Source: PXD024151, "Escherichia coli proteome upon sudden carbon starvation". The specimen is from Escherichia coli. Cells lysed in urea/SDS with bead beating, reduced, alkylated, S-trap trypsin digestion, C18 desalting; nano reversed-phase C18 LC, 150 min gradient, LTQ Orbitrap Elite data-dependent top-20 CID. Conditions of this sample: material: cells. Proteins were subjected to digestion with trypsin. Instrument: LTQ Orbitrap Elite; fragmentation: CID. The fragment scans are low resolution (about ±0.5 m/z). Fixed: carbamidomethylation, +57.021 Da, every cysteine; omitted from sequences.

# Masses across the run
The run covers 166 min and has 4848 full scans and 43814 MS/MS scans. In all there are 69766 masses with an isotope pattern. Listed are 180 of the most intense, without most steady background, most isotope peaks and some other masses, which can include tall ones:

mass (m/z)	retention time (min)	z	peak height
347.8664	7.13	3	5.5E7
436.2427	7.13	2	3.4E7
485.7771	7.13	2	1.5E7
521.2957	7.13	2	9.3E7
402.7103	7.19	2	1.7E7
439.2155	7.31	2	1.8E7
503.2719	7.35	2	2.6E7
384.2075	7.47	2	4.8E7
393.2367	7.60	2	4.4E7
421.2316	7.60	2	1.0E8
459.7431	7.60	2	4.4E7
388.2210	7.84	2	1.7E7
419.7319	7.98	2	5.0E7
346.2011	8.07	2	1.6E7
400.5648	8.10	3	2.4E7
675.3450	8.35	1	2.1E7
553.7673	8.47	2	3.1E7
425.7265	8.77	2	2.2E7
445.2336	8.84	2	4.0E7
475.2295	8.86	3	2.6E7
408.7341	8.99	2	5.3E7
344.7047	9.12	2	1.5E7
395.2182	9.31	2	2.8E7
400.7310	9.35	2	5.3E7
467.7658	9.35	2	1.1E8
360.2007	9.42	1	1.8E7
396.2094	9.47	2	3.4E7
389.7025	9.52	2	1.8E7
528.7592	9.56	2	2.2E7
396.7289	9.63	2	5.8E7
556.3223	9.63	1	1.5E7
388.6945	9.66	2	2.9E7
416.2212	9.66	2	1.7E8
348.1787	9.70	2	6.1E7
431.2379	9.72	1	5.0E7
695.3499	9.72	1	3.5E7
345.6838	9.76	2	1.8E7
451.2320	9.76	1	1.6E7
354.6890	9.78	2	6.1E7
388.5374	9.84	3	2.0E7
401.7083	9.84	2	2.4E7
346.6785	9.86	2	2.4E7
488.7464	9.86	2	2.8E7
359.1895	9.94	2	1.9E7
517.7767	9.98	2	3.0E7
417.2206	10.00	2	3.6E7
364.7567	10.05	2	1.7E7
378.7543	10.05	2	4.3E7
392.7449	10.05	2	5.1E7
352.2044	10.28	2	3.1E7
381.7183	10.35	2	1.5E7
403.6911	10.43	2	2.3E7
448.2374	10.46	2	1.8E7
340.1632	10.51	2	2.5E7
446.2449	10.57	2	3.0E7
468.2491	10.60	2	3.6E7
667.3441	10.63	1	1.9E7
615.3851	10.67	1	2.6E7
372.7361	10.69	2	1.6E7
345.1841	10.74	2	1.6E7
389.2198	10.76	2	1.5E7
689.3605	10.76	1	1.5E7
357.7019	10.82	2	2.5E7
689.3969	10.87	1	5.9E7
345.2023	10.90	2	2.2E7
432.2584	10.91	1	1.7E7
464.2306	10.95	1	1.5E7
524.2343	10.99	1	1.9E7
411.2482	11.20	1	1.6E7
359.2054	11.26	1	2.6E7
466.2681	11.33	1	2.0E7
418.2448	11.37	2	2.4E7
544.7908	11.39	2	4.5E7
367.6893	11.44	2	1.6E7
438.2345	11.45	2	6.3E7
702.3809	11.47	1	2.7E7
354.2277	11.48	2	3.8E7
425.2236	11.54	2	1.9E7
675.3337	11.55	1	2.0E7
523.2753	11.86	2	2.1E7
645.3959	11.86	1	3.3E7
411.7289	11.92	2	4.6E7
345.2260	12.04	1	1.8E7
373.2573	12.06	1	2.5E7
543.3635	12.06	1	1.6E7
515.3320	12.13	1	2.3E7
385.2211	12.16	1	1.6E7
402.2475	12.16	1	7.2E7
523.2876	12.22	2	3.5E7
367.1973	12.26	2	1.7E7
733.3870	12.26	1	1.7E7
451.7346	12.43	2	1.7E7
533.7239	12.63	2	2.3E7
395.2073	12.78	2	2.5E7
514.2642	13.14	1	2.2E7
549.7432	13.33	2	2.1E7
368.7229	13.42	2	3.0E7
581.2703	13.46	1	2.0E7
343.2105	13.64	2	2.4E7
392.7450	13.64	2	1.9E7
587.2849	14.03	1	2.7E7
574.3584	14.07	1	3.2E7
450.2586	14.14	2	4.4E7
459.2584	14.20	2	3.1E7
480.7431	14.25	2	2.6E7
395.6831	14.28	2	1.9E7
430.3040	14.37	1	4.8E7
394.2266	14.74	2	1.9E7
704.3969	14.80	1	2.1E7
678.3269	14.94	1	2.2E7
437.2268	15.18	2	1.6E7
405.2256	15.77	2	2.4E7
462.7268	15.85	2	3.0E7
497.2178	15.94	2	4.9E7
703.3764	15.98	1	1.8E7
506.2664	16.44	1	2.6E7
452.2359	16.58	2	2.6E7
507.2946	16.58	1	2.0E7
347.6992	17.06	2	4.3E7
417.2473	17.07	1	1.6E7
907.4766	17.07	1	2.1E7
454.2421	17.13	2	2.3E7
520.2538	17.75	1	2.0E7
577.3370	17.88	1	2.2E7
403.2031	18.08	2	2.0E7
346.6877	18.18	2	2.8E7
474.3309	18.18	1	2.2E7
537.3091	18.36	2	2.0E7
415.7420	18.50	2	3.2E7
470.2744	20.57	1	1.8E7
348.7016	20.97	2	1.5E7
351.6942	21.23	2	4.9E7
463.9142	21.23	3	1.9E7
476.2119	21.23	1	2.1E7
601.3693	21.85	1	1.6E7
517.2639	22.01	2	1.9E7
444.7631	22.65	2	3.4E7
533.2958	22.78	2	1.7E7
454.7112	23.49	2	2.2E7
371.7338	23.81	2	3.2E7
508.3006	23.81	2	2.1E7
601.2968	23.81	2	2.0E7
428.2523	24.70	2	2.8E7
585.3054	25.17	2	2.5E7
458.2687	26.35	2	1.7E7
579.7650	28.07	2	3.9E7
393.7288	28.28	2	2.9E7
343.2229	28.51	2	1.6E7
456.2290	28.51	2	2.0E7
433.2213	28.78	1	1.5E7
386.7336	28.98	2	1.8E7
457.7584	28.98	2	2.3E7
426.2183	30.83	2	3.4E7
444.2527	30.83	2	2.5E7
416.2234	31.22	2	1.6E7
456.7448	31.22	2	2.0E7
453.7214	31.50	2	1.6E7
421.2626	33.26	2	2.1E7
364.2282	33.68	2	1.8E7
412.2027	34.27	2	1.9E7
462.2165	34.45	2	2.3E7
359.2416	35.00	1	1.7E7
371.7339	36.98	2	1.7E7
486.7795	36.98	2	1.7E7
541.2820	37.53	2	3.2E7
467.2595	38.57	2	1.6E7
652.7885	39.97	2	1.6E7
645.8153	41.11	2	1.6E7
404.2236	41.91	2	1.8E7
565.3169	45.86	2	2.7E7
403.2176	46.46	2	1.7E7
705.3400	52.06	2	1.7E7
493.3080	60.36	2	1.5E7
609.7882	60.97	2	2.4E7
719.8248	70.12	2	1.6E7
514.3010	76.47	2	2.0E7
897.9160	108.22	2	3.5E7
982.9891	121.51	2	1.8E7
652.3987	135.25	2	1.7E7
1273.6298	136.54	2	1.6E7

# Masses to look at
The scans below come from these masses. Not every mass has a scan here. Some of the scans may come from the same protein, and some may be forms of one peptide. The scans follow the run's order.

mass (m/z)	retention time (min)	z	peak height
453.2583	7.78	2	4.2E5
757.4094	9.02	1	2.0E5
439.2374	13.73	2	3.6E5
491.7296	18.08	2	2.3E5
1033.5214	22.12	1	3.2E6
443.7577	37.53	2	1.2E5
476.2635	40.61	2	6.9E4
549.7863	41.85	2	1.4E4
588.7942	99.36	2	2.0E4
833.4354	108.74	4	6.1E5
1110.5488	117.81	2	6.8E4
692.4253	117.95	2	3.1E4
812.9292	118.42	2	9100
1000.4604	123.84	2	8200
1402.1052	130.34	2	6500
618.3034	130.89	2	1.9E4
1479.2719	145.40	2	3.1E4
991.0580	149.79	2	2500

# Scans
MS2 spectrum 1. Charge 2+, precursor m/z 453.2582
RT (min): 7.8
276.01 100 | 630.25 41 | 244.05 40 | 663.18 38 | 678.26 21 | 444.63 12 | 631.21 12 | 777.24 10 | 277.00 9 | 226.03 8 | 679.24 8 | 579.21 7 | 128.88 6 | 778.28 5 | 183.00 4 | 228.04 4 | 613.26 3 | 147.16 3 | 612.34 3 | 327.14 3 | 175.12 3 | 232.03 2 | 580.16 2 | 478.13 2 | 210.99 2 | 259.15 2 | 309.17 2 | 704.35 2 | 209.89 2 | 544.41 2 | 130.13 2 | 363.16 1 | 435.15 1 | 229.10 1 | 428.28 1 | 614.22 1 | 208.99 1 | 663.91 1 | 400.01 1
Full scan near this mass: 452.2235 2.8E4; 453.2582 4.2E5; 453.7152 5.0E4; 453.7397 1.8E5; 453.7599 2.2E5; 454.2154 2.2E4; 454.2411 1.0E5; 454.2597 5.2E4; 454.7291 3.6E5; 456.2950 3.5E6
Ions assigned: y1 (175.12), y2 (276.01), y4 (478.13), y5 (579.21), y6 (678.26), y7 (777.24), b2 (228.04), b3 (327.14), b6 (630.25), b2-NH3 (210.99), b3-H2O (309.17), b6-H2O (612.34), b6-NH3 (613.26), y5 13C (580.16), b6-NH3 13C (614.22), b6 13C (631.21), y6 13C (679.24), y7 13C (778.28)
ID: KVVTSDTR - very strong
From: Ribosomal RNA large subunit methyltransferase G (rlmG, P42596)

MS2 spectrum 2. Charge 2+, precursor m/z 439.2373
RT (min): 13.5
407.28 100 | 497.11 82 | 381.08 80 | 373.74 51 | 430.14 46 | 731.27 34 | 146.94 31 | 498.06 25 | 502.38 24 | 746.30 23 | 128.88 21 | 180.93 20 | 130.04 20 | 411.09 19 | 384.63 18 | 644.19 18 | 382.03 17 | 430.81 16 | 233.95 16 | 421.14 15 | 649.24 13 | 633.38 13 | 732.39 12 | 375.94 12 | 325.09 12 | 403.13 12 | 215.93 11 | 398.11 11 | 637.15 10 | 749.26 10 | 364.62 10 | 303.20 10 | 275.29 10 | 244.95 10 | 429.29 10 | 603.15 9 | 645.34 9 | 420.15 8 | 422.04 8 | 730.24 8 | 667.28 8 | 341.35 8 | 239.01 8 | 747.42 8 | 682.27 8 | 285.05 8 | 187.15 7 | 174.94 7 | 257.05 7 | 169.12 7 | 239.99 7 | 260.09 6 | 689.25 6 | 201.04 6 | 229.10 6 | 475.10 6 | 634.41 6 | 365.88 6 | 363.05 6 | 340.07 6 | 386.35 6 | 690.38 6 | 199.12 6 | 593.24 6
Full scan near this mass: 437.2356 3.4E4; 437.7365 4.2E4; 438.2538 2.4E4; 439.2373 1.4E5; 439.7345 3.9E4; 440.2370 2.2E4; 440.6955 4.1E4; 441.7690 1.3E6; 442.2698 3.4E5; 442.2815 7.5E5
Ions assigned: y1 (146.94), y3 (403.13), y5 (649.24), y5 2+ (325.09), y6 (746.30), y6 2+ (373.74), b2 (229.10), b3 (375.94), b4 (475.10), b5 (603.15), b6 (731.27), y2-H2O (257.05), a2 (201.04), prec-H2O 2+ (430.14), b6 13C (732.39), y6 13C (747.42)
ID: MPM(ox)VQKK - very strong
From: Chaperone protein DnaK (dnaK, P0A6Z0)

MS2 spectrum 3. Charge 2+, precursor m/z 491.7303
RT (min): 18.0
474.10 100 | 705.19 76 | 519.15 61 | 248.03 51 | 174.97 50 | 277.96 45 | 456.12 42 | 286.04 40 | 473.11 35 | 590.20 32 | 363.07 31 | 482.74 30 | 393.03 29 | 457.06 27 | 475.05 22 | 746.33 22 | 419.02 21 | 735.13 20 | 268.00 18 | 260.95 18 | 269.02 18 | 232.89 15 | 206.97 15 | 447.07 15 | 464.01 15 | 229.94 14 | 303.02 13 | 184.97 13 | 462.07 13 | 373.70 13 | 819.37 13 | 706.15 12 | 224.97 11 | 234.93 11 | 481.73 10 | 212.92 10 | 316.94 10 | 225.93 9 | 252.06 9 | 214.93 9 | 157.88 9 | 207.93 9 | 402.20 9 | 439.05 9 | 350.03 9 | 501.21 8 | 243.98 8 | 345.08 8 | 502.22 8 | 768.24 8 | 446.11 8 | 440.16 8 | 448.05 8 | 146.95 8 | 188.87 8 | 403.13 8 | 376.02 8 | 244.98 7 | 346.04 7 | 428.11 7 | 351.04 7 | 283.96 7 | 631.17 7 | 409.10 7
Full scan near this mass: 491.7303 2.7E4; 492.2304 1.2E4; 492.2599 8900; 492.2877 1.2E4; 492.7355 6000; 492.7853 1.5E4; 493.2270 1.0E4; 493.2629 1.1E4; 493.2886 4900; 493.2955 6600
Ions assigned: y1 (146.95), y2 (248.03), y3 (363.07), y4 (462.07), y5 (519.15), y6 (590.20), y7 (705.19), y8 (819.37), b2 (277.96), b3 (393.03), b4 (464.01), b7 (735.13), y3-H2O (345.08), b2-NH3 (260.95), b3-NH3 (376.02), b4-H2O (446.11), b4-NH3 (447.07), prec-H2O 2+ (482.74), y7 13C (706.15)
ID: YNDAGVDTK - very strong
From: Glucans biosynthesis protein D (mdoD, P40120)

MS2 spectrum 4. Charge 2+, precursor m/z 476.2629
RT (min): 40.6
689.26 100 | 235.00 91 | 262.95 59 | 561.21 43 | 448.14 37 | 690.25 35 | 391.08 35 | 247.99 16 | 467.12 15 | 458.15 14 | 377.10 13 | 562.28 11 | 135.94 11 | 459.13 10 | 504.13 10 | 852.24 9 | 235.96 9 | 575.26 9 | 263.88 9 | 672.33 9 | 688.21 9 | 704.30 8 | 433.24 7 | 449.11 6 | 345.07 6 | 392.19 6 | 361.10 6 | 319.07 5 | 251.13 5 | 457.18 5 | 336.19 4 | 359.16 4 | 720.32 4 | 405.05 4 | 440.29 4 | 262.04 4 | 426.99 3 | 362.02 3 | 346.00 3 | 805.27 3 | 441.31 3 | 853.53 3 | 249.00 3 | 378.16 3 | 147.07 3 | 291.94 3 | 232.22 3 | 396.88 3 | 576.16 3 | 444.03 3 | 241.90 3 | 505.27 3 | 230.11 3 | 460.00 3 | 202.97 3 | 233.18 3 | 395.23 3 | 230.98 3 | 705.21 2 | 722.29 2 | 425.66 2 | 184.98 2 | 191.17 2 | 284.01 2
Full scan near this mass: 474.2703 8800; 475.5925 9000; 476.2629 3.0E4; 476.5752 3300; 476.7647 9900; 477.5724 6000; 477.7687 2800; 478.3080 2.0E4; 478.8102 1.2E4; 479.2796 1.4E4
Ions assigned: y1 (147.07), y2 (247.99), y3 (377.10), y4 (448.14), y5 (561.21), y6 (689.26), y6 2+ (345.07), y7 (852.24), b2 (262.95), b3 (391.08), b4 (504.13), b5 (575.26), b6 (704.30), b7 (805.27), y2-H2O (230.11), y3-H2O (359.16), y6-NH3 (672.33), a2 (235.00), prec-H2O 2+ (467.12), immonium Y (135.94), y3 13C (378.16), b3 13C (392.19), y4 13C (449.11), b4 13C (505.27), y5 13C (562.28), b5 13C (576.16), y6 13C (690.25), b6 13C (705.21)
ID: VYQLAETK - very strong
From: Uncharacterized protein YaiW (yaiW, P77562)

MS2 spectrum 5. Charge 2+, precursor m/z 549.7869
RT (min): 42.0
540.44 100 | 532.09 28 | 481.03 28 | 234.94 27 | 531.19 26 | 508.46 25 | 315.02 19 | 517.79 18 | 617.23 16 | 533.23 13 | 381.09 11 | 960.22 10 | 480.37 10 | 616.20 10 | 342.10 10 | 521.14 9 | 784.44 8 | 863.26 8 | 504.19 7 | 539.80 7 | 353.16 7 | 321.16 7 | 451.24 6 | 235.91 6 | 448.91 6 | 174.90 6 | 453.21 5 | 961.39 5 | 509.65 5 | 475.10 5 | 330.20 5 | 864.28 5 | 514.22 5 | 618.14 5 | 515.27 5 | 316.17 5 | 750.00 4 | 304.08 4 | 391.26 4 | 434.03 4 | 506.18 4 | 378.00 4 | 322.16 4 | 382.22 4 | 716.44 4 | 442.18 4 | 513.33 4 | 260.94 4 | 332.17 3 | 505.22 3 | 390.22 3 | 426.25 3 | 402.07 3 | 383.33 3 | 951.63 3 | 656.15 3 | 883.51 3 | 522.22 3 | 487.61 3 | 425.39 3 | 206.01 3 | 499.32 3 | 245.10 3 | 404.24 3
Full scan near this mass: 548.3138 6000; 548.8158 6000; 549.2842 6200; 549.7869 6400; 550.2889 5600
Ions assigned: none
ID: no confident match

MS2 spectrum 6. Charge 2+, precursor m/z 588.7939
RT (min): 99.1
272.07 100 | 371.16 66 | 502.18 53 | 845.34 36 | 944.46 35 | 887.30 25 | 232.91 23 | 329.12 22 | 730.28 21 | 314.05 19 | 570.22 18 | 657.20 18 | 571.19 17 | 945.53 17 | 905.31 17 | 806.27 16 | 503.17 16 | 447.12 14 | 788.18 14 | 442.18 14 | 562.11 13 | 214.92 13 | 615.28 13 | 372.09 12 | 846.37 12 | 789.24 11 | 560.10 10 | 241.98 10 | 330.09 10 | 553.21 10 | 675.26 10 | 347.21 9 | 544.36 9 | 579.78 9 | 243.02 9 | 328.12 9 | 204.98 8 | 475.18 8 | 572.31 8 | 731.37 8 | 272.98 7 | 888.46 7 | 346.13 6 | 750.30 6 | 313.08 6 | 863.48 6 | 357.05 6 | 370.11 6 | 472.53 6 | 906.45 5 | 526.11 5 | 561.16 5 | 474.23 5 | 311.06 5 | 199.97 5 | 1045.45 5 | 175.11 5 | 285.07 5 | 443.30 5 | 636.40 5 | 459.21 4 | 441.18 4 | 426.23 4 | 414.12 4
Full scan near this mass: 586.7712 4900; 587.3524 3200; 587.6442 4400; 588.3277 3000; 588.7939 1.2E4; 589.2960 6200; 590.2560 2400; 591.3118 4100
Ions assigned: y1 (175.11), y2 (272.07), y3 (371.16), y4 (502.18), y5 (615.28), y6 (730.28), y7 (845.34), y8 (944.46), y9 (1045.45), b2 (232.91), b4 (447.12), b5 (562.11), b6 (675.26), b7 (806.27), b8 (905.31), y7-H2O 2+ (414.12), b2-H2O (214.92), b3-H2O (314.05), b6-H2O (657.20), b7-H2O (788.18), b8-H2O (887.30), a2 (204.98), prec-H2O 2+ (579.78), y3 13C (372.09), y4 13C (503.17), y6 13C (731.37), y7 13C (846.37), b8-H2O 13C (888.46), b8 13C (906.45), y8 13C (945.53)
ID: MTVDDIMVPR - very strong
From: UPF0053 inner membrane protein YfjD (yfjD, P37908)

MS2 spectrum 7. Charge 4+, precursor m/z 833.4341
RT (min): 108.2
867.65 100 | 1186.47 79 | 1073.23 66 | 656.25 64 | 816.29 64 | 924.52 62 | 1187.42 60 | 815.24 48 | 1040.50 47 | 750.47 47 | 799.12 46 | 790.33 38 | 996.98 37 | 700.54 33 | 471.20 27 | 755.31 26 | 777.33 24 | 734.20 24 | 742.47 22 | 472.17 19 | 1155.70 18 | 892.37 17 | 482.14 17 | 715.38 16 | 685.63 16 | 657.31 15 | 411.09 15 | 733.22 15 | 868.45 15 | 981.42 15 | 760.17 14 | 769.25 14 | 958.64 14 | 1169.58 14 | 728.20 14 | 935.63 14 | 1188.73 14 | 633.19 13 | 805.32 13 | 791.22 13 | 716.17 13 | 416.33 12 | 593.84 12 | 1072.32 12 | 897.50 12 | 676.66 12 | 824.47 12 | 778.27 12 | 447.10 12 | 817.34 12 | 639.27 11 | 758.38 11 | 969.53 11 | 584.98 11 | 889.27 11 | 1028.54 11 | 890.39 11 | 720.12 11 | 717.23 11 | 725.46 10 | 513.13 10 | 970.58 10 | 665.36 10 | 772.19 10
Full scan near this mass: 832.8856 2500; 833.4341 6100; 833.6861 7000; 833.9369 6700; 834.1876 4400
Ions assigned: y4 (471.20), y7 (755.31), y8 (868.45), y9 (969.53), y11 (1155.70), y14 2+ (750.47), y16 2+ (867.65), y28 3+ (996.98), b11 (1186.47), b11 2+ (593.84), b14 2+ (742.47), b15 2+ (799.12), y6-NH3 or b6-NH3 (639.27), y6 or b6 (656.25), b11 13C (1187.42)
ID: VLENAEGDRTTPSIIAYTQDGETLVGQPAKR with an M+1 precursor - moderate / VLENAEGDRTTPSIIAYTQ(deam)DGETLVGQPAKR - very weak
A deamidated peptide is hard to tell from a heavier isotope of the unmodified one.
From: Chaperone protein DnaK (dnaK, P0A6Z0)

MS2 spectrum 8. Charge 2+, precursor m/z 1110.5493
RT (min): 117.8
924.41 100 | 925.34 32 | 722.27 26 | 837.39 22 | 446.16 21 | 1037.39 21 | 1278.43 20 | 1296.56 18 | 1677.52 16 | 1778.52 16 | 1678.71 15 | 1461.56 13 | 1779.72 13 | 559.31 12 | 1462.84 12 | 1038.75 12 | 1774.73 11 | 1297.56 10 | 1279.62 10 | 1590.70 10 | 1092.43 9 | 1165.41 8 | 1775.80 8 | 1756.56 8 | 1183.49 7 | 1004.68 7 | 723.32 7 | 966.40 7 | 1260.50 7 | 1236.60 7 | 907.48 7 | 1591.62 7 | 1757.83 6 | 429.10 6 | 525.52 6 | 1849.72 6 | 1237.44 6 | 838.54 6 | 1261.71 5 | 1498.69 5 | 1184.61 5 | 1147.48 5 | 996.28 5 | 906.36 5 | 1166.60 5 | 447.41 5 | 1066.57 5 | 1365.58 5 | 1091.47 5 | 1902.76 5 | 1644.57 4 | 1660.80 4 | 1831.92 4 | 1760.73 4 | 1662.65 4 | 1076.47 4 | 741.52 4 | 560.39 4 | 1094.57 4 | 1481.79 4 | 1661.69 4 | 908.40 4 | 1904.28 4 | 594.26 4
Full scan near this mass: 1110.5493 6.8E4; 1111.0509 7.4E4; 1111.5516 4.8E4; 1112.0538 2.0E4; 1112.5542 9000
Ions assigned: y5 (446.16), y6 (559.31), y7 (722.27), y8 (837.39), y9 (924.41), y10 (1037.39), y12 (1236.60), y15 (1461.56), y16 (1590.70), y17 (1677.52), y19 (1849.72), b13 (1183.49), b14 (1296.56), b16 (1498.69), b17 (1661.69), b18 (1774.73), b20 (1902.76), y5-NH3 (429.10), y9-H2O (906.36), y11-NH3 (1091.47), y18-H2O (1760.73), b11-H2O (966.40), b12-H2O (1094.57), b13-H2O (1165.41), b14-H2O (1278.43), b15-H2O (1365.58), b17-NH3 (1644.57), b18-NH3 (1757.83), y6 13C (560.39), y7 13C (723.32), y8 13C (838.54), y9 13C (925.34), b13 13C (1184.61), y12 13C (1237.44), b14-H2O 13C (1279.62), b14 13C (1297.56), y16 13C (1591.62), b17 13C (1662.65), y17 13C (1678.71), b18 13C (1775.80)
ID: VIGTATSEN(-nh3)GAQAISDYLGANGK - moderate
From: 3-oxoacyl-[acyl-carrier-protein] reductase FabG (fabG, P0AEK2), if the peptide is right

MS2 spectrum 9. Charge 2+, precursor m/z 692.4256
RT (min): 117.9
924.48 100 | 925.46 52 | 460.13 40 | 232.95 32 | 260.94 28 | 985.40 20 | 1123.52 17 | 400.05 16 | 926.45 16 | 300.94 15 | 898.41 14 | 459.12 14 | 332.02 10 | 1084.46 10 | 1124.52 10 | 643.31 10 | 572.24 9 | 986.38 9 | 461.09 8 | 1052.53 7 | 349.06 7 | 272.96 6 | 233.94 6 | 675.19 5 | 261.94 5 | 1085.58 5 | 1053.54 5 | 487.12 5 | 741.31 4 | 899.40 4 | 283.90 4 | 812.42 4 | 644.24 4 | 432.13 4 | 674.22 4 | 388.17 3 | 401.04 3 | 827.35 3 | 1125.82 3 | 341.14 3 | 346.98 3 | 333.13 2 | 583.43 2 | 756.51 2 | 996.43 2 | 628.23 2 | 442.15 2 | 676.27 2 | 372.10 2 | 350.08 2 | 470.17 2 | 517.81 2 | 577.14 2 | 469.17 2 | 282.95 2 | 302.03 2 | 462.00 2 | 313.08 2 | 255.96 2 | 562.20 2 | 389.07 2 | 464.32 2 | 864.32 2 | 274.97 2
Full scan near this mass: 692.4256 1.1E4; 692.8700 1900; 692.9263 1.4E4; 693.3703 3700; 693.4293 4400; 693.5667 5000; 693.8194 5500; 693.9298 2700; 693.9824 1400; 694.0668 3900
Ions assigned: y3 (388.17), y4 (459.12), y5 (572.24), y6 (643.31), y7 (756.51), y8 (827.35), y9 (924.48), y10 (1052.53), y11 (1123.52), b2 (260.94), b3 (332.02), b4 (460.13), b6 (628.23), b7 (741.31), b8 (812.42), b10 (996.43), a2 (232.95), a4 (432.13), b4 13C (461.09), y6 13C (644.24), y10 13C (1053.54), y11 13C (1124.52)
ID: FIAQPALAIALQK - very strong
From: Uncharacterized protein YrbL (yrbL, P64610)

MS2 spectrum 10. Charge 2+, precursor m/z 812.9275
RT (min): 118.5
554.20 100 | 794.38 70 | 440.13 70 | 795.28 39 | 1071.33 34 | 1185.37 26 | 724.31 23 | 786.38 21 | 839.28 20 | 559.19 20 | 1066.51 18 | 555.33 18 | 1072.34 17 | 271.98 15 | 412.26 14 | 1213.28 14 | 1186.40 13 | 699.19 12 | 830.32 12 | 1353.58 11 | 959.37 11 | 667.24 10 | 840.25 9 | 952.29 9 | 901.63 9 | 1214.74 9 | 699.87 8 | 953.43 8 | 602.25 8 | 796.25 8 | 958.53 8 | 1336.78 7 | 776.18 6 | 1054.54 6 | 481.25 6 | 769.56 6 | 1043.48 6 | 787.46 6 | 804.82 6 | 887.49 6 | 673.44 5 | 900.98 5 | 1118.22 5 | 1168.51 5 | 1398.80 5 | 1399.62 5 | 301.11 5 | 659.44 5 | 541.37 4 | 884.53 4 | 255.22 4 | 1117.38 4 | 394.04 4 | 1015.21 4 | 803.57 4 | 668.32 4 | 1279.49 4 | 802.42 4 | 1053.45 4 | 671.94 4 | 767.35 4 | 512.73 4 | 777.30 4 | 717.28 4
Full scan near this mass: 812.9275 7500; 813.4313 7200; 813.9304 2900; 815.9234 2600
Ions assigned: y2 (271.98), y4 (440.13), y5 (554.20), y6 (667.24), y7 (724.31), y8 (839.28), y9 (952.29), y10 (1066.51), y11 (1213.28), y13 (1398.80), y13 2+ (699.87), b4 (412.26), b5 (559.19), b7 (786.38), b9 (958.53), b10 (1071.33), b11 (1185.37), b13 (1353.58), b4-H2O (394.04), b10-H2O (1053.45), b10-NH3 (1054.54), b11-NH3 (1168.51), a10 (1043.48), y5 13C (555.33), y6 13C (668.32), b7 13C (787.46), y8 13C (840.25), b10 13C (1072.34), b11 13C (1186.40), y13 13C (1399.62)
ID: (+26)-SLGQFNLDGINPAPR - strong
From: Chaperone protein DnaK (dnaK, P0A6Z0)

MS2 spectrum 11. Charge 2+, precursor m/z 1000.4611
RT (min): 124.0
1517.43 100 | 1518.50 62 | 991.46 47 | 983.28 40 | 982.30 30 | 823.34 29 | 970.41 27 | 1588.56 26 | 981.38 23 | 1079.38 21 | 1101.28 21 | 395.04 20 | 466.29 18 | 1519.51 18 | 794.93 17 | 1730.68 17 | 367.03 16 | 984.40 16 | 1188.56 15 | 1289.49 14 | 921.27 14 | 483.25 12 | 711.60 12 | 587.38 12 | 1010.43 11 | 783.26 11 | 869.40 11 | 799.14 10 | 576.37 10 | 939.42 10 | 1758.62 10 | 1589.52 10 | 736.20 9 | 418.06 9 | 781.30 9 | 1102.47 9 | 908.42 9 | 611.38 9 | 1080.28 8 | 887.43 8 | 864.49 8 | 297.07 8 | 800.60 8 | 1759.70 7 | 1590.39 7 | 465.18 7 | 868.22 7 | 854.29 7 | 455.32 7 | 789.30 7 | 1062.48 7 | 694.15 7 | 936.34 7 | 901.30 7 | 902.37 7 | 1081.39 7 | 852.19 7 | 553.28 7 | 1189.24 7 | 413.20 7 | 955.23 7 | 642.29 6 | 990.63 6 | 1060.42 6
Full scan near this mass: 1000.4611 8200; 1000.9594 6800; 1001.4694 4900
Ions assigned: y3 (418.06), y5 (576.37), y6 (736.20), y7 (823.34), y8 (970.41), y9 (1101.28), y10 (1188.56), y11 (1289.49), y13 (1517.43), y14 (1588.56), y14 2+ (794.93), y16 (1758.62), y17 2+ (936.34), b5 (483.25), b4-NH3 (395.04), b5-H2O (465.18), b5-NH3 (466.29), b7-NH3 (694.15), a5 (455.32), prec-H2O 2+ (991.46), y9 13C (1102.47), y13 13C (1518.50), y14 13C (1589.52), y16 13C (1759.70)
ID: QLGIAPMTSMFSCGTNER - very strong
From: Glucans biosynthesis protein D (mdoD, P40120)

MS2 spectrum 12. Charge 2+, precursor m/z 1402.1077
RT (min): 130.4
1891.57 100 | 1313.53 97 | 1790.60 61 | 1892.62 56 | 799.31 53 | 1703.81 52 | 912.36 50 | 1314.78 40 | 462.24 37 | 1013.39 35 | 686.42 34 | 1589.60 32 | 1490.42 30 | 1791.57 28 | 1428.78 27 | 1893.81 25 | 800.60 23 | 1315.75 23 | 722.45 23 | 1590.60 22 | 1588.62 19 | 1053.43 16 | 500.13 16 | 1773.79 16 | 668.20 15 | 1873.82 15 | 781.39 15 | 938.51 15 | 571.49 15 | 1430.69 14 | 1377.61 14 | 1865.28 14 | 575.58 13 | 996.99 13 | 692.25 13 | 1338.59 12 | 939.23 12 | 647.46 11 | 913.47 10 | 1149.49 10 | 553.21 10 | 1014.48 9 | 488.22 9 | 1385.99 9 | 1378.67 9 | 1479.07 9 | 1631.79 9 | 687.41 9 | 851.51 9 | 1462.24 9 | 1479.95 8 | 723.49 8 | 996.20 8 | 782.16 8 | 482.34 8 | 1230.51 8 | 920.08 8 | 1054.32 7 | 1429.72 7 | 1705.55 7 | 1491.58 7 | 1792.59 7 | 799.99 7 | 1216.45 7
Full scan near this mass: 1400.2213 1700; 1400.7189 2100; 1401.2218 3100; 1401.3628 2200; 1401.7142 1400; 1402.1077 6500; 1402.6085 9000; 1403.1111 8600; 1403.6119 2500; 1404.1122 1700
Ions assigned: none
ID: not identified

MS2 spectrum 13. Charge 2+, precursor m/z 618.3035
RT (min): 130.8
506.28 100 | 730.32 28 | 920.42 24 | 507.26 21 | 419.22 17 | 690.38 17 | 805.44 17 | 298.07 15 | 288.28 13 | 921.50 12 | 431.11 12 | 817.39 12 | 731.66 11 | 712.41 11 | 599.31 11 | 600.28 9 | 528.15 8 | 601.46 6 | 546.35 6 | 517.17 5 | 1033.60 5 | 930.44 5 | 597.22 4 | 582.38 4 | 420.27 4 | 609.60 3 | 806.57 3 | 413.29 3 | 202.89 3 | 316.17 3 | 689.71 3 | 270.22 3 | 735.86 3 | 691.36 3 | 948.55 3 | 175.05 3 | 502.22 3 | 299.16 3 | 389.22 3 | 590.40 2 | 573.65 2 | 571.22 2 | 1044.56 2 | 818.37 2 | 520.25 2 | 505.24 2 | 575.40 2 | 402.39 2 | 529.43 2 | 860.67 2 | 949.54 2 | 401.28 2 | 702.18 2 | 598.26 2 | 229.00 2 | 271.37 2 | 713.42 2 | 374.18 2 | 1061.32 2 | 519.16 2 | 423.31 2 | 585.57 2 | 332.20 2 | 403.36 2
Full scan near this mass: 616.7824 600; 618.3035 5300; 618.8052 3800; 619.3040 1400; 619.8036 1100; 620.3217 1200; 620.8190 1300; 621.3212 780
Ions assigned: y2 (288.28), y3 (419.22), y4 (506.28), y6 (690.38), y7 (805.44), y8 (920.42), y9 (1033.60), b3 (316.17), b4 (431.11), b5 (546.35), b7 (730.32), b8 (817.39), b9 (948.55), y2-H2O (270.22), y3-H2O (401.28), b3-H2O (298.07), b4-H2O (413.29), b5-H2O (528.15), b6-H2O (599.31), b7-H2O (712.41), b9-H2O (930.44), y3 13C (420.27), y4 13C (507.26), y6 13C (691.36), b7-H2O 13C (713.42), y7 13C (806.57), b8 13C (818.37), y8 13C (921.50), b9 13C (949.54)
ID: DSLDDAISMLR - very strong
From: UPF0053 inner membrane protein YfjD (yfjD, P37908)

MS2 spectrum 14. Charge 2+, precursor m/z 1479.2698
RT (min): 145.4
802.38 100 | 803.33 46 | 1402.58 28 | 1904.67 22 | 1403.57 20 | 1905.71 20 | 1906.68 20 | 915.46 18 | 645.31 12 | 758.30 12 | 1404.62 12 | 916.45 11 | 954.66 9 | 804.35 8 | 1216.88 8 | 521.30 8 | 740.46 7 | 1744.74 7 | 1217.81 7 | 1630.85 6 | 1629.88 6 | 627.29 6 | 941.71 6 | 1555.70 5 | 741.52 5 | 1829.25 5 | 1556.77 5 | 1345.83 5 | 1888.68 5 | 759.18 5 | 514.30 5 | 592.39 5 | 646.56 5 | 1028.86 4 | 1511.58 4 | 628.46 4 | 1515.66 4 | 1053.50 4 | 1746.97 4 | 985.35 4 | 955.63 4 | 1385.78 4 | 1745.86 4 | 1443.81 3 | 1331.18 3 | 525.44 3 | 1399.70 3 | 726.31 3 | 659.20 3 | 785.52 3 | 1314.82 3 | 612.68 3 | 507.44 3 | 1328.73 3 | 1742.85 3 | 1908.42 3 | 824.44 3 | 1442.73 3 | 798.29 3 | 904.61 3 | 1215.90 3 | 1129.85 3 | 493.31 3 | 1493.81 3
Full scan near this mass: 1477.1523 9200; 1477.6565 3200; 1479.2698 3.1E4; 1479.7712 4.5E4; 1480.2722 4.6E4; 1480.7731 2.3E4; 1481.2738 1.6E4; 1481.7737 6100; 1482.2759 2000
Ions assigned: y4 (521.30), y5 (592.39), y7 (802.38), y8 (915.46), y11 (1216.88), y12 (1345.83), y13 (1402.58), y14 (1515.66), y15 (1629.88), y16 (1744.74), y17 (1904.67), y24 2+ (1314.82), b6 (645.31), b7 (758.30), b9 (954.66), b10 (1053.50), b13 (1442.73), b14 (1555.70), y13-NH3 (1385.78), b6-H2O (627.29), b7-H2O (740.46), b7 13C (759.18), y7 13C (803.33), y8 13C (916.45), b9 13C (955.63), y11 13C (1217.81), y13 13C (1403.57), b14 13C (1556.77), y15 13C (1630.85), y16 13C (1745.86), y17 13C (1905.71)
ID: ISESEVIPVVCDNIGESTLIPLATWSK - very strong
From: Uncharacterized protein YrbL (yrbL, P64610)

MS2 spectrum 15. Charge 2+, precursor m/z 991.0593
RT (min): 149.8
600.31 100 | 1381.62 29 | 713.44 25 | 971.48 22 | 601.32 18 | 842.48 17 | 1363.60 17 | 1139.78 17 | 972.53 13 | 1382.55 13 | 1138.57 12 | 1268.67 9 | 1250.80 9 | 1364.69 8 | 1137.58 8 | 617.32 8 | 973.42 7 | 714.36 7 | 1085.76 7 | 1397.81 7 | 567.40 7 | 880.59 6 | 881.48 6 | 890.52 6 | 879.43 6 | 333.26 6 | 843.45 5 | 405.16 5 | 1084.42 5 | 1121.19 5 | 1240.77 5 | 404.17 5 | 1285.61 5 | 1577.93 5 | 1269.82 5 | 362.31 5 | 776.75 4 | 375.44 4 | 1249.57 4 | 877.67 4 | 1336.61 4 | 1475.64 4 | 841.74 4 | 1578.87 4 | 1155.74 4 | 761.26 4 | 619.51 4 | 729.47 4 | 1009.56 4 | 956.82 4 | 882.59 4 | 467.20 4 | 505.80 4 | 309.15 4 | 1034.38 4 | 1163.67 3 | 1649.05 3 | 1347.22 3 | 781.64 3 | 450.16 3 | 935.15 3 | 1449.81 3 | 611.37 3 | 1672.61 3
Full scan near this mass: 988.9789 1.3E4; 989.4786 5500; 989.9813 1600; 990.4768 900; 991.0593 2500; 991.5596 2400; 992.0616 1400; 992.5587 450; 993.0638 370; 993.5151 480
Ions assigned: y3 (333.26), y4 (404.17), y6 (600.31), y7 (713.44), y8 (842.48), y9 (971.48), y11 (1155.74), y13 (1397.81), b11 (1139.78), b12 (1268.67), b13 (1381.62), b15 (1577.93), y11-H2O (1137.58), y11-NH3 (1138.57), b6-NH3 (567.40), b9-H2O (879.43), b9-NH3 (880.59), b12-H2O (1250.80), b13-H2O (1363.60), a12 (1240.77), y6 13C (601.32), y7 13C (714.36), y8 13C (843.45), y9 13C (972.53), b12 13C (1269.82), b13 13C (1382.55), b15 13C (1578.87)
ID: TVNGVILEALEEIPVAGTR - very strong
From: UPF0053 inner membrane protein YfjD (yfjD, P37908)

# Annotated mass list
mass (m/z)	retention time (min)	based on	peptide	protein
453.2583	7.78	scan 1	KVVTSDTR	rlmG
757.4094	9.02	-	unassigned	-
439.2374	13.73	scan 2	MPM(ox)VQKK	dnaK
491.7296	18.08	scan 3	YNDAGVDTK	mdoD
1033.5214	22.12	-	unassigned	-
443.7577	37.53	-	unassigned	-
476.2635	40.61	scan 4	VYQLAETK	yaiW
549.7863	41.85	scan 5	unassigned	-
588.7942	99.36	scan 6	MTVDDIMVPR	yfjD
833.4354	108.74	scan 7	VLENAEGDRTTPSIIAYTQDGETLVGQPAKR with an M+1 precursor (uncertain)	dnaK
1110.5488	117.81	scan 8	VIGTATSEN(-nh3)GAQAISDYLGANGK (uncertain)	fabG, if the peptide is right
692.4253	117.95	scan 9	FIAQPALAIALQK	yrbL
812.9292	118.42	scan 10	(+26)-SLGQFNLDGINPAPR	dnaK
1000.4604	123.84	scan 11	QLGIAPMTSMFSCGTNER	mdoD
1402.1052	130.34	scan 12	unassigned	-
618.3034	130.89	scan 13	DSLDDAISMLR	yfjD
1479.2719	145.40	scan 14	ISESEVIPVVCDNIGESTLIPLATWSK	yrbL
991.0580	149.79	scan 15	TVNGVILEALEEIPVAGTR	yfjD

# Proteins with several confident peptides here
- Scans 2, 7 and 10: 3 peptides of Chaperone protein DnaK (dnaK, P0A6Z0). These scans cover residues 26-56, 346-352 and 453-467 of its 638 residues.
- Scans 3 and 11: 2 peptides of Glucans biosynthesis protein D (mdoD, P40120). These scans cover residues 140-148 and 271-288 of its 551 residues.
- Scans 6, 13 and 15: 3 peptides of UPF0053 inner membrane protein YfjD (yfjD, P37908). These scans cover residues 202-211, 243-253 and 375-393 of its 428 residues.
- Scans 9 and 14: 2 peptides of Uncharacterized protein YrbL (yrbL, P64610). These scans cover residues 141-167 and 181-193 of its 210 residues.